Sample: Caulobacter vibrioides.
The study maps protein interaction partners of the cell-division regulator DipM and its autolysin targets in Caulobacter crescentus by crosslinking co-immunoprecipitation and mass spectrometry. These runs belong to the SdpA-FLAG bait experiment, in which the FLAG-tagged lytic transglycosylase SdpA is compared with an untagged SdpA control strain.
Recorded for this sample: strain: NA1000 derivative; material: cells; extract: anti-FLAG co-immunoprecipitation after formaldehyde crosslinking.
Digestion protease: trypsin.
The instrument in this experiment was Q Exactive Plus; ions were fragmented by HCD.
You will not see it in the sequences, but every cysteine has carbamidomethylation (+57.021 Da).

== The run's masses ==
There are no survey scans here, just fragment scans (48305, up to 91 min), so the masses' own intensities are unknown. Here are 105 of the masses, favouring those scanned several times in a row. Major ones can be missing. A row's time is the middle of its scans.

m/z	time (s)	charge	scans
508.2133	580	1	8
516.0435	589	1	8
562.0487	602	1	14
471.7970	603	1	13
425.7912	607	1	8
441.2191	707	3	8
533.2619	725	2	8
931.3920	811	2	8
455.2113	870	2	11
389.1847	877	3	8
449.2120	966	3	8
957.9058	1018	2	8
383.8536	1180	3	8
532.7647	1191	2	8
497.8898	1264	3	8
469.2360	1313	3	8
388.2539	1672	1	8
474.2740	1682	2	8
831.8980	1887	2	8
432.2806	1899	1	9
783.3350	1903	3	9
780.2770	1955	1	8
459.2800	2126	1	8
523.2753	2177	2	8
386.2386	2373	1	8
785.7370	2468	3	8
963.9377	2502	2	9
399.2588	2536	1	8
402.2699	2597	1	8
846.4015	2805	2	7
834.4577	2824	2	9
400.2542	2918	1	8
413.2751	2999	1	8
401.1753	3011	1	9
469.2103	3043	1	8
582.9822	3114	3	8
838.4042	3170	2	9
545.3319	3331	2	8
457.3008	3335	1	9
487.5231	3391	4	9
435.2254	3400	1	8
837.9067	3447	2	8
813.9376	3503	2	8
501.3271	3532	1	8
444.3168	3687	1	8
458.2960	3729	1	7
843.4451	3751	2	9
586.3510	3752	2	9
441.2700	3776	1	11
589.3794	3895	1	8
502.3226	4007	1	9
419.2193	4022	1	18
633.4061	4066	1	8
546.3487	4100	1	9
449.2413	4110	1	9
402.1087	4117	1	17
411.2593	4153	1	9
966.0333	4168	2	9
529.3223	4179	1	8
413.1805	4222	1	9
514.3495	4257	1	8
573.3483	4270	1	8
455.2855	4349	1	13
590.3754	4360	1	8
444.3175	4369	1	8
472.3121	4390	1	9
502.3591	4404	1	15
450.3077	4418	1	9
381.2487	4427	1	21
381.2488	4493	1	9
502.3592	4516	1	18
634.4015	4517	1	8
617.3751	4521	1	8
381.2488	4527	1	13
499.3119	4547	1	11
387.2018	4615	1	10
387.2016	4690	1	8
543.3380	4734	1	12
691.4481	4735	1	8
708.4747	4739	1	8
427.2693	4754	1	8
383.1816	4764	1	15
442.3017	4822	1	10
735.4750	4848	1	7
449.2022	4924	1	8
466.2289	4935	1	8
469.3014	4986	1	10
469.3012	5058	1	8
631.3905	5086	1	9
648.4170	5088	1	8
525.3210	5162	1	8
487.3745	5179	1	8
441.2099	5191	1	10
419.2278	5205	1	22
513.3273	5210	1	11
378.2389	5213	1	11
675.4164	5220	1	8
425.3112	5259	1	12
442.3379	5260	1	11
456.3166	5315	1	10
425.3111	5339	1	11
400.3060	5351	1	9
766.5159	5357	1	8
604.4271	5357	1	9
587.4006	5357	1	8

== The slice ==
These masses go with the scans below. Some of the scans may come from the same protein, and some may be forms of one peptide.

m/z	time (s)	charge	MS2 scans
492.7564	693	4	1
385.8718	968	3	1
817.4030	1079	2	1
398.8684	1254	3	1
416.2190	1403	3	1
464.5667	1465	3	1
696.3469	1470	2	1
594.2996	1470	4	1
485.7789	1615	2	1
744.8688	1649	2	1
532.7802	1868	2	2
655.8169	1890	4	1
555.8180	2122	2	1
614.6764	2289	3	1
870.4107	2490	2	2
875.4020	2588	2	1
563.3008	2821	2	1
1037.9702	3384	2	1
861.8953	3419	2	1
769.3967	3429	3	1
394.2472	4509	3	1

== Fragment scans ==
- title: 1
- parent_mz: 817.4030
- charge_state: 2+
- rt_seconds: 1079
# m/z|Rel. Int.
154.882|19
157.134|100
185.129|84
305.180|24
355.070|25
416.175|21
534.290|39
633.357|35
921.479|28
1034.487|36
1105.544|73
Marked peaks:
157.134	a2
185.129	b2
305.180	y3
416.175	TDQA internal
534.290	y5
633.357	y6
1105.544	y11
Possible sequences:
- AITDQANTADVTQASK (90%)
Protein: Holdfast attachment protein hfaD (hfaD, A0A0H3CAJ3)

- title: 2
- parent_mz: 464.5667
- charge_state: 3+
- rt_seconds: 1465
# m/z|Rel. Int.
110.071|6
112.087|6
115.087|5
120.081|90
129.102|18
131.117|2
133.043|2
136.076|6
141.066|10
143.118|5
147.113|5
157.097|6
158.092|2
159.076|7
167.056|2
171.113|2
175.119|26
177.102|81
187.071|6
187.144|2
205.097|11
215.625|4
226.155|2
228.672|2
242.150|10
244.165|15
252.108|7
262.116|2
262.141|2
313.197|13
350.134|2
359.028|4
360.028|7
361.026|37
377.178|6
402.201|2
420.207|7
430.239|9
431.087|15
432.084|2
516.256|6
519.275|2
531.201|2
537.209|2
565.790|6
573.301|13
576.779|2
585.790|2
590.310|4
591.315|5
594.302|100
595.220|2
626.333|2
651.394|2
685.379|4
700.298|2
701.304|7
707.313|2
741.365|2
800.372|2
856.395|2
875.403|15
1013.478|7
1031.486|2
Marked peaks:
112.087	immonium R-NH3
120.081	immonium F
129.102	GV-CO internal
133.043	immonium C(cam)
143.118	LG-CO internal
157.097	GV internal
158.092	y1-NH3
171.113	LG internal
175.119	y1
177.102	a2
205.097	b2
242.150	ALG internal
262.116	b3
313.197	GVR internal
377.178	y3
516.256	y9²⁺
537.209	y4
565.790	y10²⁺
585.790	y11-NH3²⁺
594.302	y11²⁺
685.379	b7
707.313	y6
875.403	y8
Possible sequences:
- GFGVRPALGCSDR (99%)
Protein: 2-dehydro-3-deoxygluconokinase (CCNA_01563, A0A0H3C7R2)

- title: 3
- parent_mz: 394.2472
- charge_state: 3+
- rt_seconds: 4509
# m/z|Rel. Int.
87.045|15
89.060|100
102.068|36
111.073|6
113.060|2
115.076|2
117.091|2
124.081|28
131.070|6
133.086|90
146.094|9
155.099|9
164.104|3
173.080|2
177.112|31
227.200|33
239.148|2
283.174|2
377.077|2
Marked peaks: no assignments
Possible sequences: no confident match

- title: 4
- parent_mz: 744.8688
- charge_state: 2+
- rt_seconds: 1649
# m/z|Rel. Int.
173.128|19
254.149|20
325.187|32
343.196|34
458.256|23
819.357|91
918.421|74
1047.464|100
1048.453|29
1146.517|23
Marked peaks:
325.187	b4-H2O
343.196	b4
819.357	y8
918.421	y9
1047.464	y10
1146.517	y11
Possible sequences:
- AGLTVEVGNTDAEGR (90%)
Protein: Leucyl aminopeptidase (CCNA_03032, A0A0H3CDR6)

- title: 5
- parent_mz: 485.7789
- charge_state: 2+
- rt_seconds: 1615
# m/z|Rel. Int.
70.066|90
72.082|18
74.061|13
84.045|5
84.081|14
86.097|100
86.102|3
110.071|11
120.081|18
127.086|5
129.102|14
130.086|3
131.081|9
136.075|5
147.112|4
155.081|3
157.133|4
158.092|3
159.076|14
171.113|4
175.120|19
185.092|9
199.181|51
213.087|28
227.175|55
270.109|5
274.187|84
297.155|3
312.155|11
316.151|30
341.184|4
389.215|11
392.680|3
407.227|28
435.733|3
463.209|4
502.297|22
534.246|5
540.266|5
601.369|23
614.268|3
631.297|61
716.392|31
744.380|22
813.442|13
Marked peaks:
70.066	immonium P
84.045	immonium Q-NH3
86.097	immonium L/I
158.092	y1-NH3
175.120	y1
199.181	a2
227.175	b2
297.155	PAQ internal
316.151	y5²⁺
463.209	y3
534.246	y4
614.268	y5-NH3
631.297	y5
744.380	y6
Possible sequences:
- ILLPAQCR (99%)
Protein: HTH XRE-family transcriptional regulator (CCNA_03612, A0A0H3CFF1)

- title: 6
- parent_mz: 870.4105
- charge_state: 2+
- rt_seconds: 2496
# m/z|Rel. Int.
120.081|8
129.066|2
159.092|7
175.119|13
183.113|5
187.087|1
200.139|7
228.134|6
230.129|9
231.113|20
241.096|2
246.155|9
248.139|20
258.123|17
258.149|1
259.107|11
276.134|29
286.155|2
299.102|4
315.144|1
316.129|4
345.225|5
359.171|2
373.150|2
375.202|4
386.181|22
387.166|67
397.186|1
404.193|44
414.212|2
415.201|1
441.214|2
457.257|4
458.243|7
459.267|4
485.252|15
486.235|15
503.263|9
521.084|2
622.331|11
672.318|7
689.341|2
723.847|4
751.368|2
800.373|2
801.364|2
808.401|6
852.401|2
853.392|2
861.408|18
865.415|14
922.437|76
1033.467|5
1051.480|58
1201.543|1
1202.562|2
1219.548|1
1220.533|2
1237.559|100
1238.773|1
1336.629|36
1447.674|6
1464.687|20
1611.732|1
Marked peaks:
120.081	immonium F
159.092	immonium W
175.119	y1
200.139	QV-CO internal
228.134	QV internal
246.155	y2
248.139	a2
258.123	b2-H2O
259.107	b2-NH3
276.134	b2
286.155	VW internal
316.129	WE internal
345.225	y3
373.150	WEG internal
375.202	FQV internal
386.181	b3-H2O
387.166	b3-NH3
397.186	VWE-H2O internal
404.193	b3
414.212	QVW internal
415.201	VWE internal
459.267	y4
485.252	b4-H2O
486.235	b4-NH3
503.263	b4
622.331	y5
672.318	b5-NH3
689.341	b5
723.847	y13-H2O²⁺
751.368	y6
800.373	b6-H2O
801.364	b6-NH3
808.401	y7
861.408	precursor-H2O²⁺
865.415	y8
922.437	y9
1033.467	y10-H2O
1051.480	y10
1219.548	y11-H2O
1220.533	y11-NH3
1237.559	y11
1336.629	y12
1464.687	y13
Possible sequences:
- QFQVWEGGGEYNVAR (99%)
Protein: 2-dehydro-3-deoxygluconokinase (CCNA_01563, A0A0H3C7R2)

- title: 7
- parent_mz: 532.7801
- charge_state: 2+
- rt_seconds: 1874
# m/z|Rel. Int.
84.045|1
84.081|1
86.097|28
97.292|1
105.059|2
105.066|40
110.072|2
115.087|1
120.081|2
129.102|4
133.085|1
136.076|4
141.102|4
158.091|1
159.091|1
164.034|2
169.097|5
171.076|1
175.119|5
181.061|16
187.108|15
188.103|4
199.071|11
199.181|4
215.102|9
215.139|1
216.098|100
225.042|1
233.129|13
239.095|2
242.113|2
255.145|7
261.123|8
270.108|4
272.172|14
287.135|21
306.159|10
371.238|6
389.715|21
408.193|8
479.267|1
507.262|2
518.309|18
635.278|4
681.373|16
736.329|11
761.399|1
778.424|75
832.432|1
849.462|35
Marked peaks:
84.045	immonium Q-NH3
120.081	immonium F
136.076	immonium Y
141.102	AP-CO internal
158.091	y1-NH3
169.097	AP internal
175.119	y1
188.103	a2
199.071	b2-NH3
216.098	b2
233.129	PY-CO internal
255.145	y2-NH3
261.123	PY internal
270.108	b3-NH3
272.172	y2
287.135	b3
371.238	y3
389.715	y6²⁺
408.193	PYF internal
507.262	PYFV internal
518.309	y4
681.373	y5
761.399	y6-NH3
778.424	y6
832.432	y7-NH3
849.462	y7
Possible sequences:
- SQAPYFVPR (99%)
Protein: Deoxyguanosinetriphosphate triphosphohydrolase-like protein (CCNA_02087, B8GX62)

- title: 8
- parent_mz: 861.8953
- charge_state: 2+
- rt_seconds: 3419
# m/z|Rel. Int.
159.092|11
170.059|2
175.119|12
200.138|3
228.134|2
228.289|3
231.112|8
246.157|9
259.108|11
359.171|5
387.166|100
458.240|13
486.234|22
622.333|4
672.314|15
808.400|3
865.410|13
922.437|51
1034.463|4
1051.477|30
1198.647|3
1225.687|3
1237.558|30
Compared with scan 6, this peptide measures about 17.03 Da lighter. The peaks in common include that scan's y1, y2, y5, y7, y8, y9, y10 and y11. Moved by the same mass: scan 6's b2 to 259.108, b3 to 387.166, b4 to 486.234, b5 to 672.314.
Marked peaks:
159.092	immonium W
175.119	y1
200.138	QV-CO internal
228.134	QV internal
231.112	a2
246.157	y2
259.108	b2
359.171	a3
387.166	b3
458.240	a4
486.234	b4
622.333	y5
672.314	b5
808.400	y7
865.410	y8
922.437	y9
1051.477	y10
1237.558	y11
Possible sequences:
- [Gln->pyro-Glu]-QFQVWEGGGEYNVAR (99%)
Protein: 2-dehydro-3-deoxygluconokinase (CCNA_01563, A0A0H3C7R2)

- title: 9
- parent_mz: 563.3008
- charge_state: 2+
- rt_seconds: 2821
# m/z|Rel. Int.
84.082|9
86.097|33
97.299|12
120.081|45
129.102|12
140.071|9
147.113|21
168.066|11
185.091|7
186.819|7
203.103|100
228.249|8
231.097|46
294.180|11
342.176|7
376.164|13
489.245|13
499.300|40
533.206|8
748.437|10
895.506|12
Marked peaks:
84.082	immonium K-NH3
86.097	immonium L/I
120.081	immonium F
129.102	y1-H2O
147.113	y1
203.103	a2
231.097	b2
294.180	y2
342.176	NNL internal
376.164	FNN internal
489.245	FNNL internal
748.437	y6
895.506	y7
Possible sequences:
- TEFNNLIFK (99%)
Protein: Uncharacterized protein (CCNA_00111, A0A0H3C3T1)

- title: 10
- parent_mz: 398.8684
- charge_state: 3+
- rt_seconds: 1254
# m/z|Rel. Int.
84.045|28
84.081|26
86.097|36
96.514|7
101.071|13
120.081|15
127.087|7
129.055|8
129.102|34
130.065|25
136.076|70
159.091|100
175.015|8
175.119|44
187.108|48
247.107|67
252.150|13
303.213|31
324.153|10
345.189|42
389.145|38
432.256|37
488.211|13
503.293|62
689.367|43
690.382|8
Marked peaks:
84.045	immonium E-H2O
84.081	immonium K-NH3
101.071	a1
136.076	immonium Y
159.091	immonium W
175.119	y1
252.150	y4²⁺
303.213	y2
345.189	y5²⁺
389.145	b3-H2O
432.256	y3
488.211	b4-H2O
503.293	y4
689.367	y5
Possible sequences:
- QYDVWAEKR (99%)
Protein: Uncharacterized protein (CCNA_00111, A0A0H3C3T1)

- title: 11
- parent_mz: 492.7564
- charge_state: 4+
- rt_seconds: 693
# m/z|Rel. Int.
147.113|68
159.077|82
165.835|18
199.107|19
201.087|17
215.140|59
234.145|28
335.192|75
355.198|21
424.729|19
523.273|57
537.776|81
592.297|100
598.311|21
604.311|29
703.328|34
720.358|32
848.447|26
Marked peaks:
147.113	y1
159.077	b2
201.087	AE internal
234.145	y2
335.192	y3
355.198	PEK internal
424.729	y8²⁺
523.273	y14³⁺
537.776	y10²⁺
592.297	y6
703.328	y7-NH3
720.358	y7
848.447	y8
Possible sequences:
- SAELHDKLPEKQAADTSK (99%)
Protein: propionyl-CoA carboxylase (CCNA_02261, A0A0H3CA85)

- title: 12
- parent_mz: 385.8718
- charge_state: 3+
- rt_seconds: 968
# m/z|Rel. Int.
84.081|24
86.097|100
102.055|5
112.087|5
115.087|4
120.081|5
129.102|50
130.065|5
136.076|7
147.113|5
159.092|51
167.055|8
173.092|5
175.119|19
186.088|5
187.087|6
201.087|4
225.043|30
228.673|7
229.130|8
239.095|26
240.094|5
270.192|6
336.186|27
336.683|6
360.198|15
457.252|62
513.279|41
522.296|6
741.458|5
Marked peaks:
86.097	immonium L/I
112.087	immonium R-NH3
159.092	immonium W
175.119	y1
186.088	NA internal
229.130	y4²⁺
270.192	b2
360.198	y3
457.252	y4
513.279	b4
Possible sequences:
- IRQDWPNAR (99%)
Protein: WecG/TagA-family glycosyltransferase HfsJ (hfsJ, A0A0H3C3R6)

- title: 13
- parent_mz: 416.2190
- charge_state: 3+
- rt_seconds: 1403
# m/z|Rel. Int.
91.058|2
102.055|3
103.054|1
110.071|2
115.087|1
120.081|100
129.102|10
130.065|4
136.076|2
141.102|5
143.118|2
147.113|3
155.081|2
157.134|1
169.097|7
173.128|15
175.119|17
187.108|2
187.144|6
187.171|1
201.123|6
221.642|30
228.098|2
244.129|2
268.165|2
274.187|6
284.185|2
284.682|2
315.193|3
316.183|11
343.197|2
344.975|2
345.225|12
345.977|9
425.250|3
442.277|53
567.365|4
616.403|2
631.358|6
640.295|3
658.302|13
Marked peaks:
102.055	immonium E
120.081	immonium F
141.102	PA-CO internal
169.097	PA internal
175.119	y1
221.642	y4²⁺
244.129	b2
268.165	PAV internal
274.187	y2
343.197	b3
345.225	y3
425.250	y4-NH3
442.277	y4
640.295	b6-H2O
658.302	b6
Possible sequences:
- KDVEEGFPAVR (99%)
Protein: propionyl-CoA carboxylase (CCNA_02261, A0A0H3CA85)

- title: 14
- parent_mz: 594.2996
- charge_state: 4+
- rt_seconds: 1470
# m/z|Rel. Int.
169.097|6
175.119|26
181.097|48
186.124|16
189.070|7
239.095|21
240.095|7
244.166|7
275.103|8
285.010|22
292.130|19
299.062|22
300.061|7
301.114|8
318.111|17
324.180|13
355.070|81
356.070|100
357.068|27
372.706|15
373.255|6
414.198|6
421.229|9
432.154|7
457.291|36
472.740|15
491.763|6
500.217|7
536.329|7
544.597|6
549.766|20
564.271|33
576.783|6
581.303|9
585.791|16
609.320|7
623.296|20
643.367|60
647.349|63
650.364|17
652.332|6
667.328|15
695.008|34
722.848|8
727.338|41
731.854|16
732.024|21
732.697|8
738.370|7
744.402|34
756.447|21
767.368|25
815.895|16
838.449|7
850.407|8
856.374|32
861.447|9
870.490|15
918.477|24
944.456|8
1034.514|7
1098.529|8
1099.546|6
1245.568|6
Marked peaks:
175.119	y1
324.180	b5²⁺
372.706	b6²⁺
373.255	y3
421.229	b7²⁺
581.303	y11²⁺
647.349	b5
650.364	y6
667.328	y13²⁺
722.848	y14-H2O²⁺
731.854	y14²⁺
744.402	b6
767.368	y15²⁺
815.895	y16²⁺
861.447	y8
918.477	y9
Possible sequences:
- LVRYDPPAEGDKDGPNGGYVVR (99%)
Protein: propionyl-CoA carboxylase (CCNA_02261, A0A0H3CA85)
Likely also present: MGENLWGRPK, charge 2, m/z 594.30; its peaks: b2 189.070, y2 244.166, b3 318.111, b4 432.154, y4 457.291, y5 643.367, y6 756.447, y7 870.490

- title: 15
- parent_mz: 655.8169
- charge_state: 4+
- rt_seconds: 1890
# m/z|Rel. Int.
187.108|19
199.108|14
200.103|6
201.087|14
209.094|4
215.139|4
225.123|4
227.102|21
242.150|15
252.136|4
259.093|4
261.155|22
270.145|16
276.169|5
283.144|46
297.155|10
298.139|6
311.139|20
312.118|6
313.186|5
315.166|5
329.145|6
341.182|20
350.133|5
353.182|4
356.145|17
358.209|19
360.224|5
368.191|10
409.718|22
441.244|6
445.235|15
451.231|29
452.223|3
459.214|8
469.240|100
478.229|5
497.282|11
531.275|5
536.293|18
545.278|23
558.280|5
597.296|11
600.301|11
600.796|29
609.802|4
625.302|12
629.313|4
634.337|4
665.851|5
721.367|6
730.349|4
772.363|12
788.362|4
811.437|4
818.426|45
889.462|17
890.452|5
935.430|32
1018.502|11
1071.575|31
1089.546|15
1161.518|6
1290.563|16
Marked peaks:
199.108	PE-CO internal
200.103	QA internal
201.087	AE internal
209.094	PE-H2O internal
227.102	PE internal
242.150	IQ internal
259.093	EE internal
261.155	y2
276.169	FK internal
283.144	a2
297.155	y8³⁺
298.139	EAP internal
311.139	b2
313.186	IQA internal
315.166	KGE internal
329.145	QAE internal
350.133	GEY internal
356.145	PEE internal
360.224	y3
409.718	y7²⁺
445.235	y8²⁺
459.214	b7-H2O²⁺
478.229	KGEY internal
497.282	y4
545.278	y10²⁺
558.280	PSHHV internal
600.301	y11-H2O²⁺
600.796	y11-NH3²⁺
625.302	b5-H2O
634.337	y5
665.851	y12²⁺
721.367	y6
772.363	b6
818.426	y7
889.462	y8
935.430	b7
1018.502	y9
1089.546	y10
1161.518	b9
1290.563	b10
Possible sequences:
- FYFKGEYPEEIQAEAPSHHVNK (99%)
Protein: Uncharacterized protein (CCNA_00111, A0A0H3C3T1)

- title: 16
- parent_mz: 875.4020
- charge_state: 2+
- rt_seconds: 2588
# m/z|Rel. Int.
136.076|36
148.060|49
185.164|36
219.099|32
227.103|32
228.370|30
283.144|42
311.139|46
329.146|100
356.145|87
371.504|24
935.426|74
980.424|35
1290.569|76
Compared with scan 15, this peptide measures about 870.45 Da lighter. Recurring here: that scan's b2, b7 and b10. Moved by the same mass: scan 15's y10 to 219.099 (y2 here).
Marked peaks:
136.076	immonium Y
148.060	y1
219.099	y2
227.103	PE internal
283.144	a2
311.139	b2
329.146	y3-H2O
356.145	PEE internal
935.426	b7
1290.569	b10
Possible sequences:
- FYFKGEYPEEIQAE (90%)
Protein: Uncharacterized protein (CCNA_00111, A0A0H3C3T1)

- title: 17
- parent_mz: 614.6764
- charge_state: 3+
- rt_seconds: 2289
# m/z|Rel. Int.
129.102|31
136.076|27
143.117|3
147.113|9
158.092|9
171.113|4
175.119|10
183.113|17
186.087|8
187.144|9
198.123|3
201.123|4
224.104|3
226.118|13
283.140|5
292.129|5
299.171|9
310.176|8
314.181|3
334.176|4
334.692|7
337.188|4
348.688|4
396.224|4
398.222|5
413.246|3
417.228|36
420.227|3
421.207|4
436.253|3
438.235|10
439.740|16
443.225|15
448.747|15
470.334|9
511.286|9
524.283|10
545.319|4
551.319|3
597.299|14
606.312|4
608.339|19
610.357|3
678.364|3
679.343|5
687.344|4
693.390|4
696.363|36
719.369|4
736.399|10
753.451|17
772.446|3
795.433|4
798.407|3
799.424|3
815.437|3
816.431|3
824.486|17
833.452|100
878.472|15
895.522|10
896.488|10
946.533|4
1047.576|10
Marked peaks:
129.102	y1-H2O
136.076	immonium Y
147.113	y1
158.092	a2
183.113	VT-H2O internal
186.087	b2
198.123	PQ-CO internal
201.123	VT internal
226.118	PQ internal
283.140	PQG internal
292.129	QY internal
299.171	QGL internal
310.176	y2
314.181	b3
348.688	b7²⁺
396.224	LPQG internal
398.222	b8²⁺
417.228	y7²⁺
420.227	y3-H2O
421.207	y3-NH3
438.235	y3
439.740	b9-H2O²⁺
443.225	b4
448.747	b9²⁺
524.283	PQGLQ internal
551.319	y4
597.299	b6
608.339	y5
679.343	b7-NH3
687.344	PQGLQY internal
696.363	b7
719.369	y6-NH3
736.399	y6
795.433	b8
816.431	y7-NH3
833.452	y7
878.472	b9-H2O
896.488	b9
946.533	y8
1047.576	y9
Possible sequences:
- NAKEPGVVTLPQGLQYK (99%)
Protein: Peptidyl-prolyl cis-trans isomerase (CCNA_03751, A0A0H3CFU0)
Likely also present: IGYAAGPEPLIK, charge 2, m/z 614.85; its peaks: b2 171.113, b3 334.176, y4 470.334, y7 753.451, y8 824.486, y9 895.522

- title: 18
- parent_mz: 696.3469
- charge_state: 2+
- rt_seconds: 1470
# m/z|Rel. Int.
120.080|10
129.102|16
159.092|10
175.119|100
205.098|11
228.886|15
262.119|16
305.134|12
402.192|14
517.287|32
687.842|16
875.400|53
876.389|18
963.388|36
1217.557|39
Same neutral mass as scan 2, at another charge and at about the same time. The peaks in common include that scan's b2, b3, y1 and y8.
Marked peaks:
120.080	immonium F
175.119	y1
205.098	b2
262.119	b3
517.287	b5
687.842	precursor-NH3²⁺
875.400	y8
1217.557	b12
Possible sequences:
- GFGVRPALGCSDR (90%)
Protein: 2-dehydro-3-deoxygluconokinase (CCNA_01563, A0A0H3C7R2)

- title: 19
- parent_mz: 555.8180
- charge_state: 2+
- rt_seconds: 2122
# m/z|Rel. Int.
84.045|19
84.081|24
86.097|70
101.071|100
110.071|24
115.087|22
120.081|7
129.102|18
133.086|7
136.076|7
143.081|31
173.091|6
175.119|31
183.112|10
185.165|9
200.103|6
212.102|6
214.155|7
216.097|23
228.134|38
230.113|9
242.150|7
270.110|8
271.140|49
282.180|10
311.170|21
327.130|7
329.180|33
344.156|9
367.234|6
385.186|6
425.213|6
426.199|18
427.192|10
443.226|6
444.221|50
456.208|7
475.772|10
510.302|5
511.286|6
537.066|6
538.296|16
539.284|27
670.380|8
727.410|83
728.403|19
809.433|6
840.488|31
Marked peaks:
84.045	immonium Q-NH3
86.097	immonium L/I
101.071	immonium Q
115.087	a2
143.081	b2
175.119	y1
200.103	AQ internal
214.155	QL-CO internal
242.150	QL internal
270.110	PGD internal
271.140	b3
427.192	y4-NH3
444.221	y4
475.772	y9-H2O²⁺
511.286	y10-H2O²⁺
670.380	y6
727.410	y7
840.488	y8
Possible sequences:
- AAQLGILPGDR (99%)
Protein: DUF192 domain-containing protein (CCNA_01452, A0A0H3C7Z0)

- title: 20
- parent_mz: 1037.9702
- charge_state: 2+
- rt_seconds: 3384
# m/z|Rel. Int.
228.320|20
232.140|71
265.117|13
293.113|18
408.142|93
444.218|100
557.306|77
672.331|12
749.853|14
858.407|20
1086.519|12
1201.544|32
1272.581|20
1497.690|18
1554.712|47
Marked peaks:
232.140	y2
265.117	a2
293.113	b2
408.142	b3
444.218	y4
557.306	y5
672.331	y6
858.407	y7
1086.519	y9
1201.544	y10
1272.581	y11
1497.690	y13
1554.712	y14
Possible sequences:
- YEDLGPQADDLWDLPDGR (99%)
Protein: Sensor protein DivL (divL, Q9RQQ9)

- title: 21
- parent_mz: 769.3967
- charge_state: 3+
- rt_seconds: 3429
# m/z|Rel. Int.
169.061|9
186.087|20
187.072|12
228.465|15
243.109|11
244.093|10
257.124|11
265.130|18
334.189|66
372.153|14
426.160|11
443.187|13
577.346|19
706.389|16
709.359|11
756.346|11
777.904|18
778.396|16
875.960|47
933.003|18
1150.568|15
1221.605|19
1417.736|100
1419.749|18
Marked peaks:
169.061	b2-H2O
186.087	GQ internal
187.072	b2
244.093	b3
257.124	GQA internal
334.189	PVH internal
372.153	b4
426.160	b5-NH3
443.187	b5
577.346	y5
706.389	y6
709.359	y13²⁺
777.904	y14²⁺
875.960	y16²⁺
1150.568	y10
1221.605	y11
1417.736	y13
Possible sequences:
- ADGQAIPVHPVAESEVEAFLAR (99%)
Protein: Leucyl aminopeptidase (CCNA_03032, A0A0H3CDR6)

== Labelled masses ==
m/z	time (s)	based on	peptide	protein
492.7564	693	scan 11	SAELHDKLPEKQAADTSK	propionyl-CoA carboxylase (A0A0H3CA85)
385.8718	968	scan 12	IRQDWPNAR	hfsJ
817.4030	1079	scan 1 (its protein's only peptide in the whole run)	AITDQANTADVTQASK	hfaD (rests on one peptide)
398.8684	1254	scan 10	QYDVWAEKR	Uncharacterized protein (A0A0H3C3T1)
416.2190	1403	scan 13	KDVEEGFPAVR	propionyl-CoA carboxylase (A0A0H3CA85)
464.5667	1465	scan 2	GFGVRPALGCSDR	2-dehydro-3-deoxygluconokinase (A0A0H3C7R2)
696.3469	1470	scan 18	GFGVRPALGCSDR	2-dehydro-3-deoxygluconokinase (A0A0H3C7R2)
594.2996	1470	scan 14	LVRYDPPAEGDKDGPNGGYVVR	propionyl-CoA carboxylase (A0A0H3CA85)
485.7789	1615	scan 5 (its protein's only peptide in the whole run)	ILLPAQCR	HTH XRE-family transcriptional regulator (A0A0H3CFF1) (rests on one peptide)
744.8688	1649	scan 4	AGLTVEVGNTDAEGR	Leucyl aminopeptidase (A0A0H3CDR6)
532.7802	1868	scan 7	SQAPYFVPR	CCNA_02087
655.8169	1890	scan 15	FYFKGEYPEEIQAEAPSHHVNK	Uncharacterized protein (A0A0H3C3T1)
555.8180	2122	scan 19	AAQLGILPGDR	DUF192 domain-containing protein (A0A0H3C7Z0)
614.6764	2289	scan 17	NAKEPGVVTLPQGLQYK	Peptidyl-prolyl cis-trans isomerase (A0A0H3CFU0)
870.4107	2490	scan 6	QFQVWEGGGEYNVAR	2-dehydro-3-deoxygluconokinase (A0A0H3C7R2)
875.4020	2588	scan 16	FYFKGEYPEEIQAE	Uncharacterized protein (A0A0H3C3T1)
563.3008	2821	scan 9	TEFNNLIFK	Uncharacterized protein (A0A0H3C3T1)
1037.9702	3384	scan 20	YEDLGPQADDLWDLPDGR	divL
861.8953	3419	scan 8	[Gln->pyro-Glu]-QFQVWEGGGEYNVAR	2-dehydro-3-deoxygluconokinase (A0A0H3C7R2)
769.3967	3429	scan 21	ADGQAIPVHPVAESEVEAFLAR	Leucyl aminopeptidase (A0A0H3CDR6)
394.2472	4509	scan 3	unassigned	-

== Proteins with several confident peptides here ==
- Scans 2, 6, 8 and 18: 2 peptides of 2-dehydro-3-deoxygluconokinase (CCNA_01563, A0A0H3C7R2). These scans cover residues 40-54 and 115-127 of its 368 residues.
- Scans 4 and 21: 2 peptides of Leucyl aminopeptidase (CCNA_03032, A0A0H3CDR6). These scans cover residues 12-33 and 304-318 of its 466 residues.
- Scans 9, 10, 15 and 16: 4 peptides of Uncharacterized protein (CCNA_00111, A0A0H3C3T1). These scans cover residues 187-204 and 217-238 of its 248 residues.
- Scans 11, 13 and 14: 3 peptides of propionyl-CoA carboxylase (CCNA_02261, A0A0H3CA85). These scans cover residues 175-185, 355-376 and 584-601 of its 669 residues.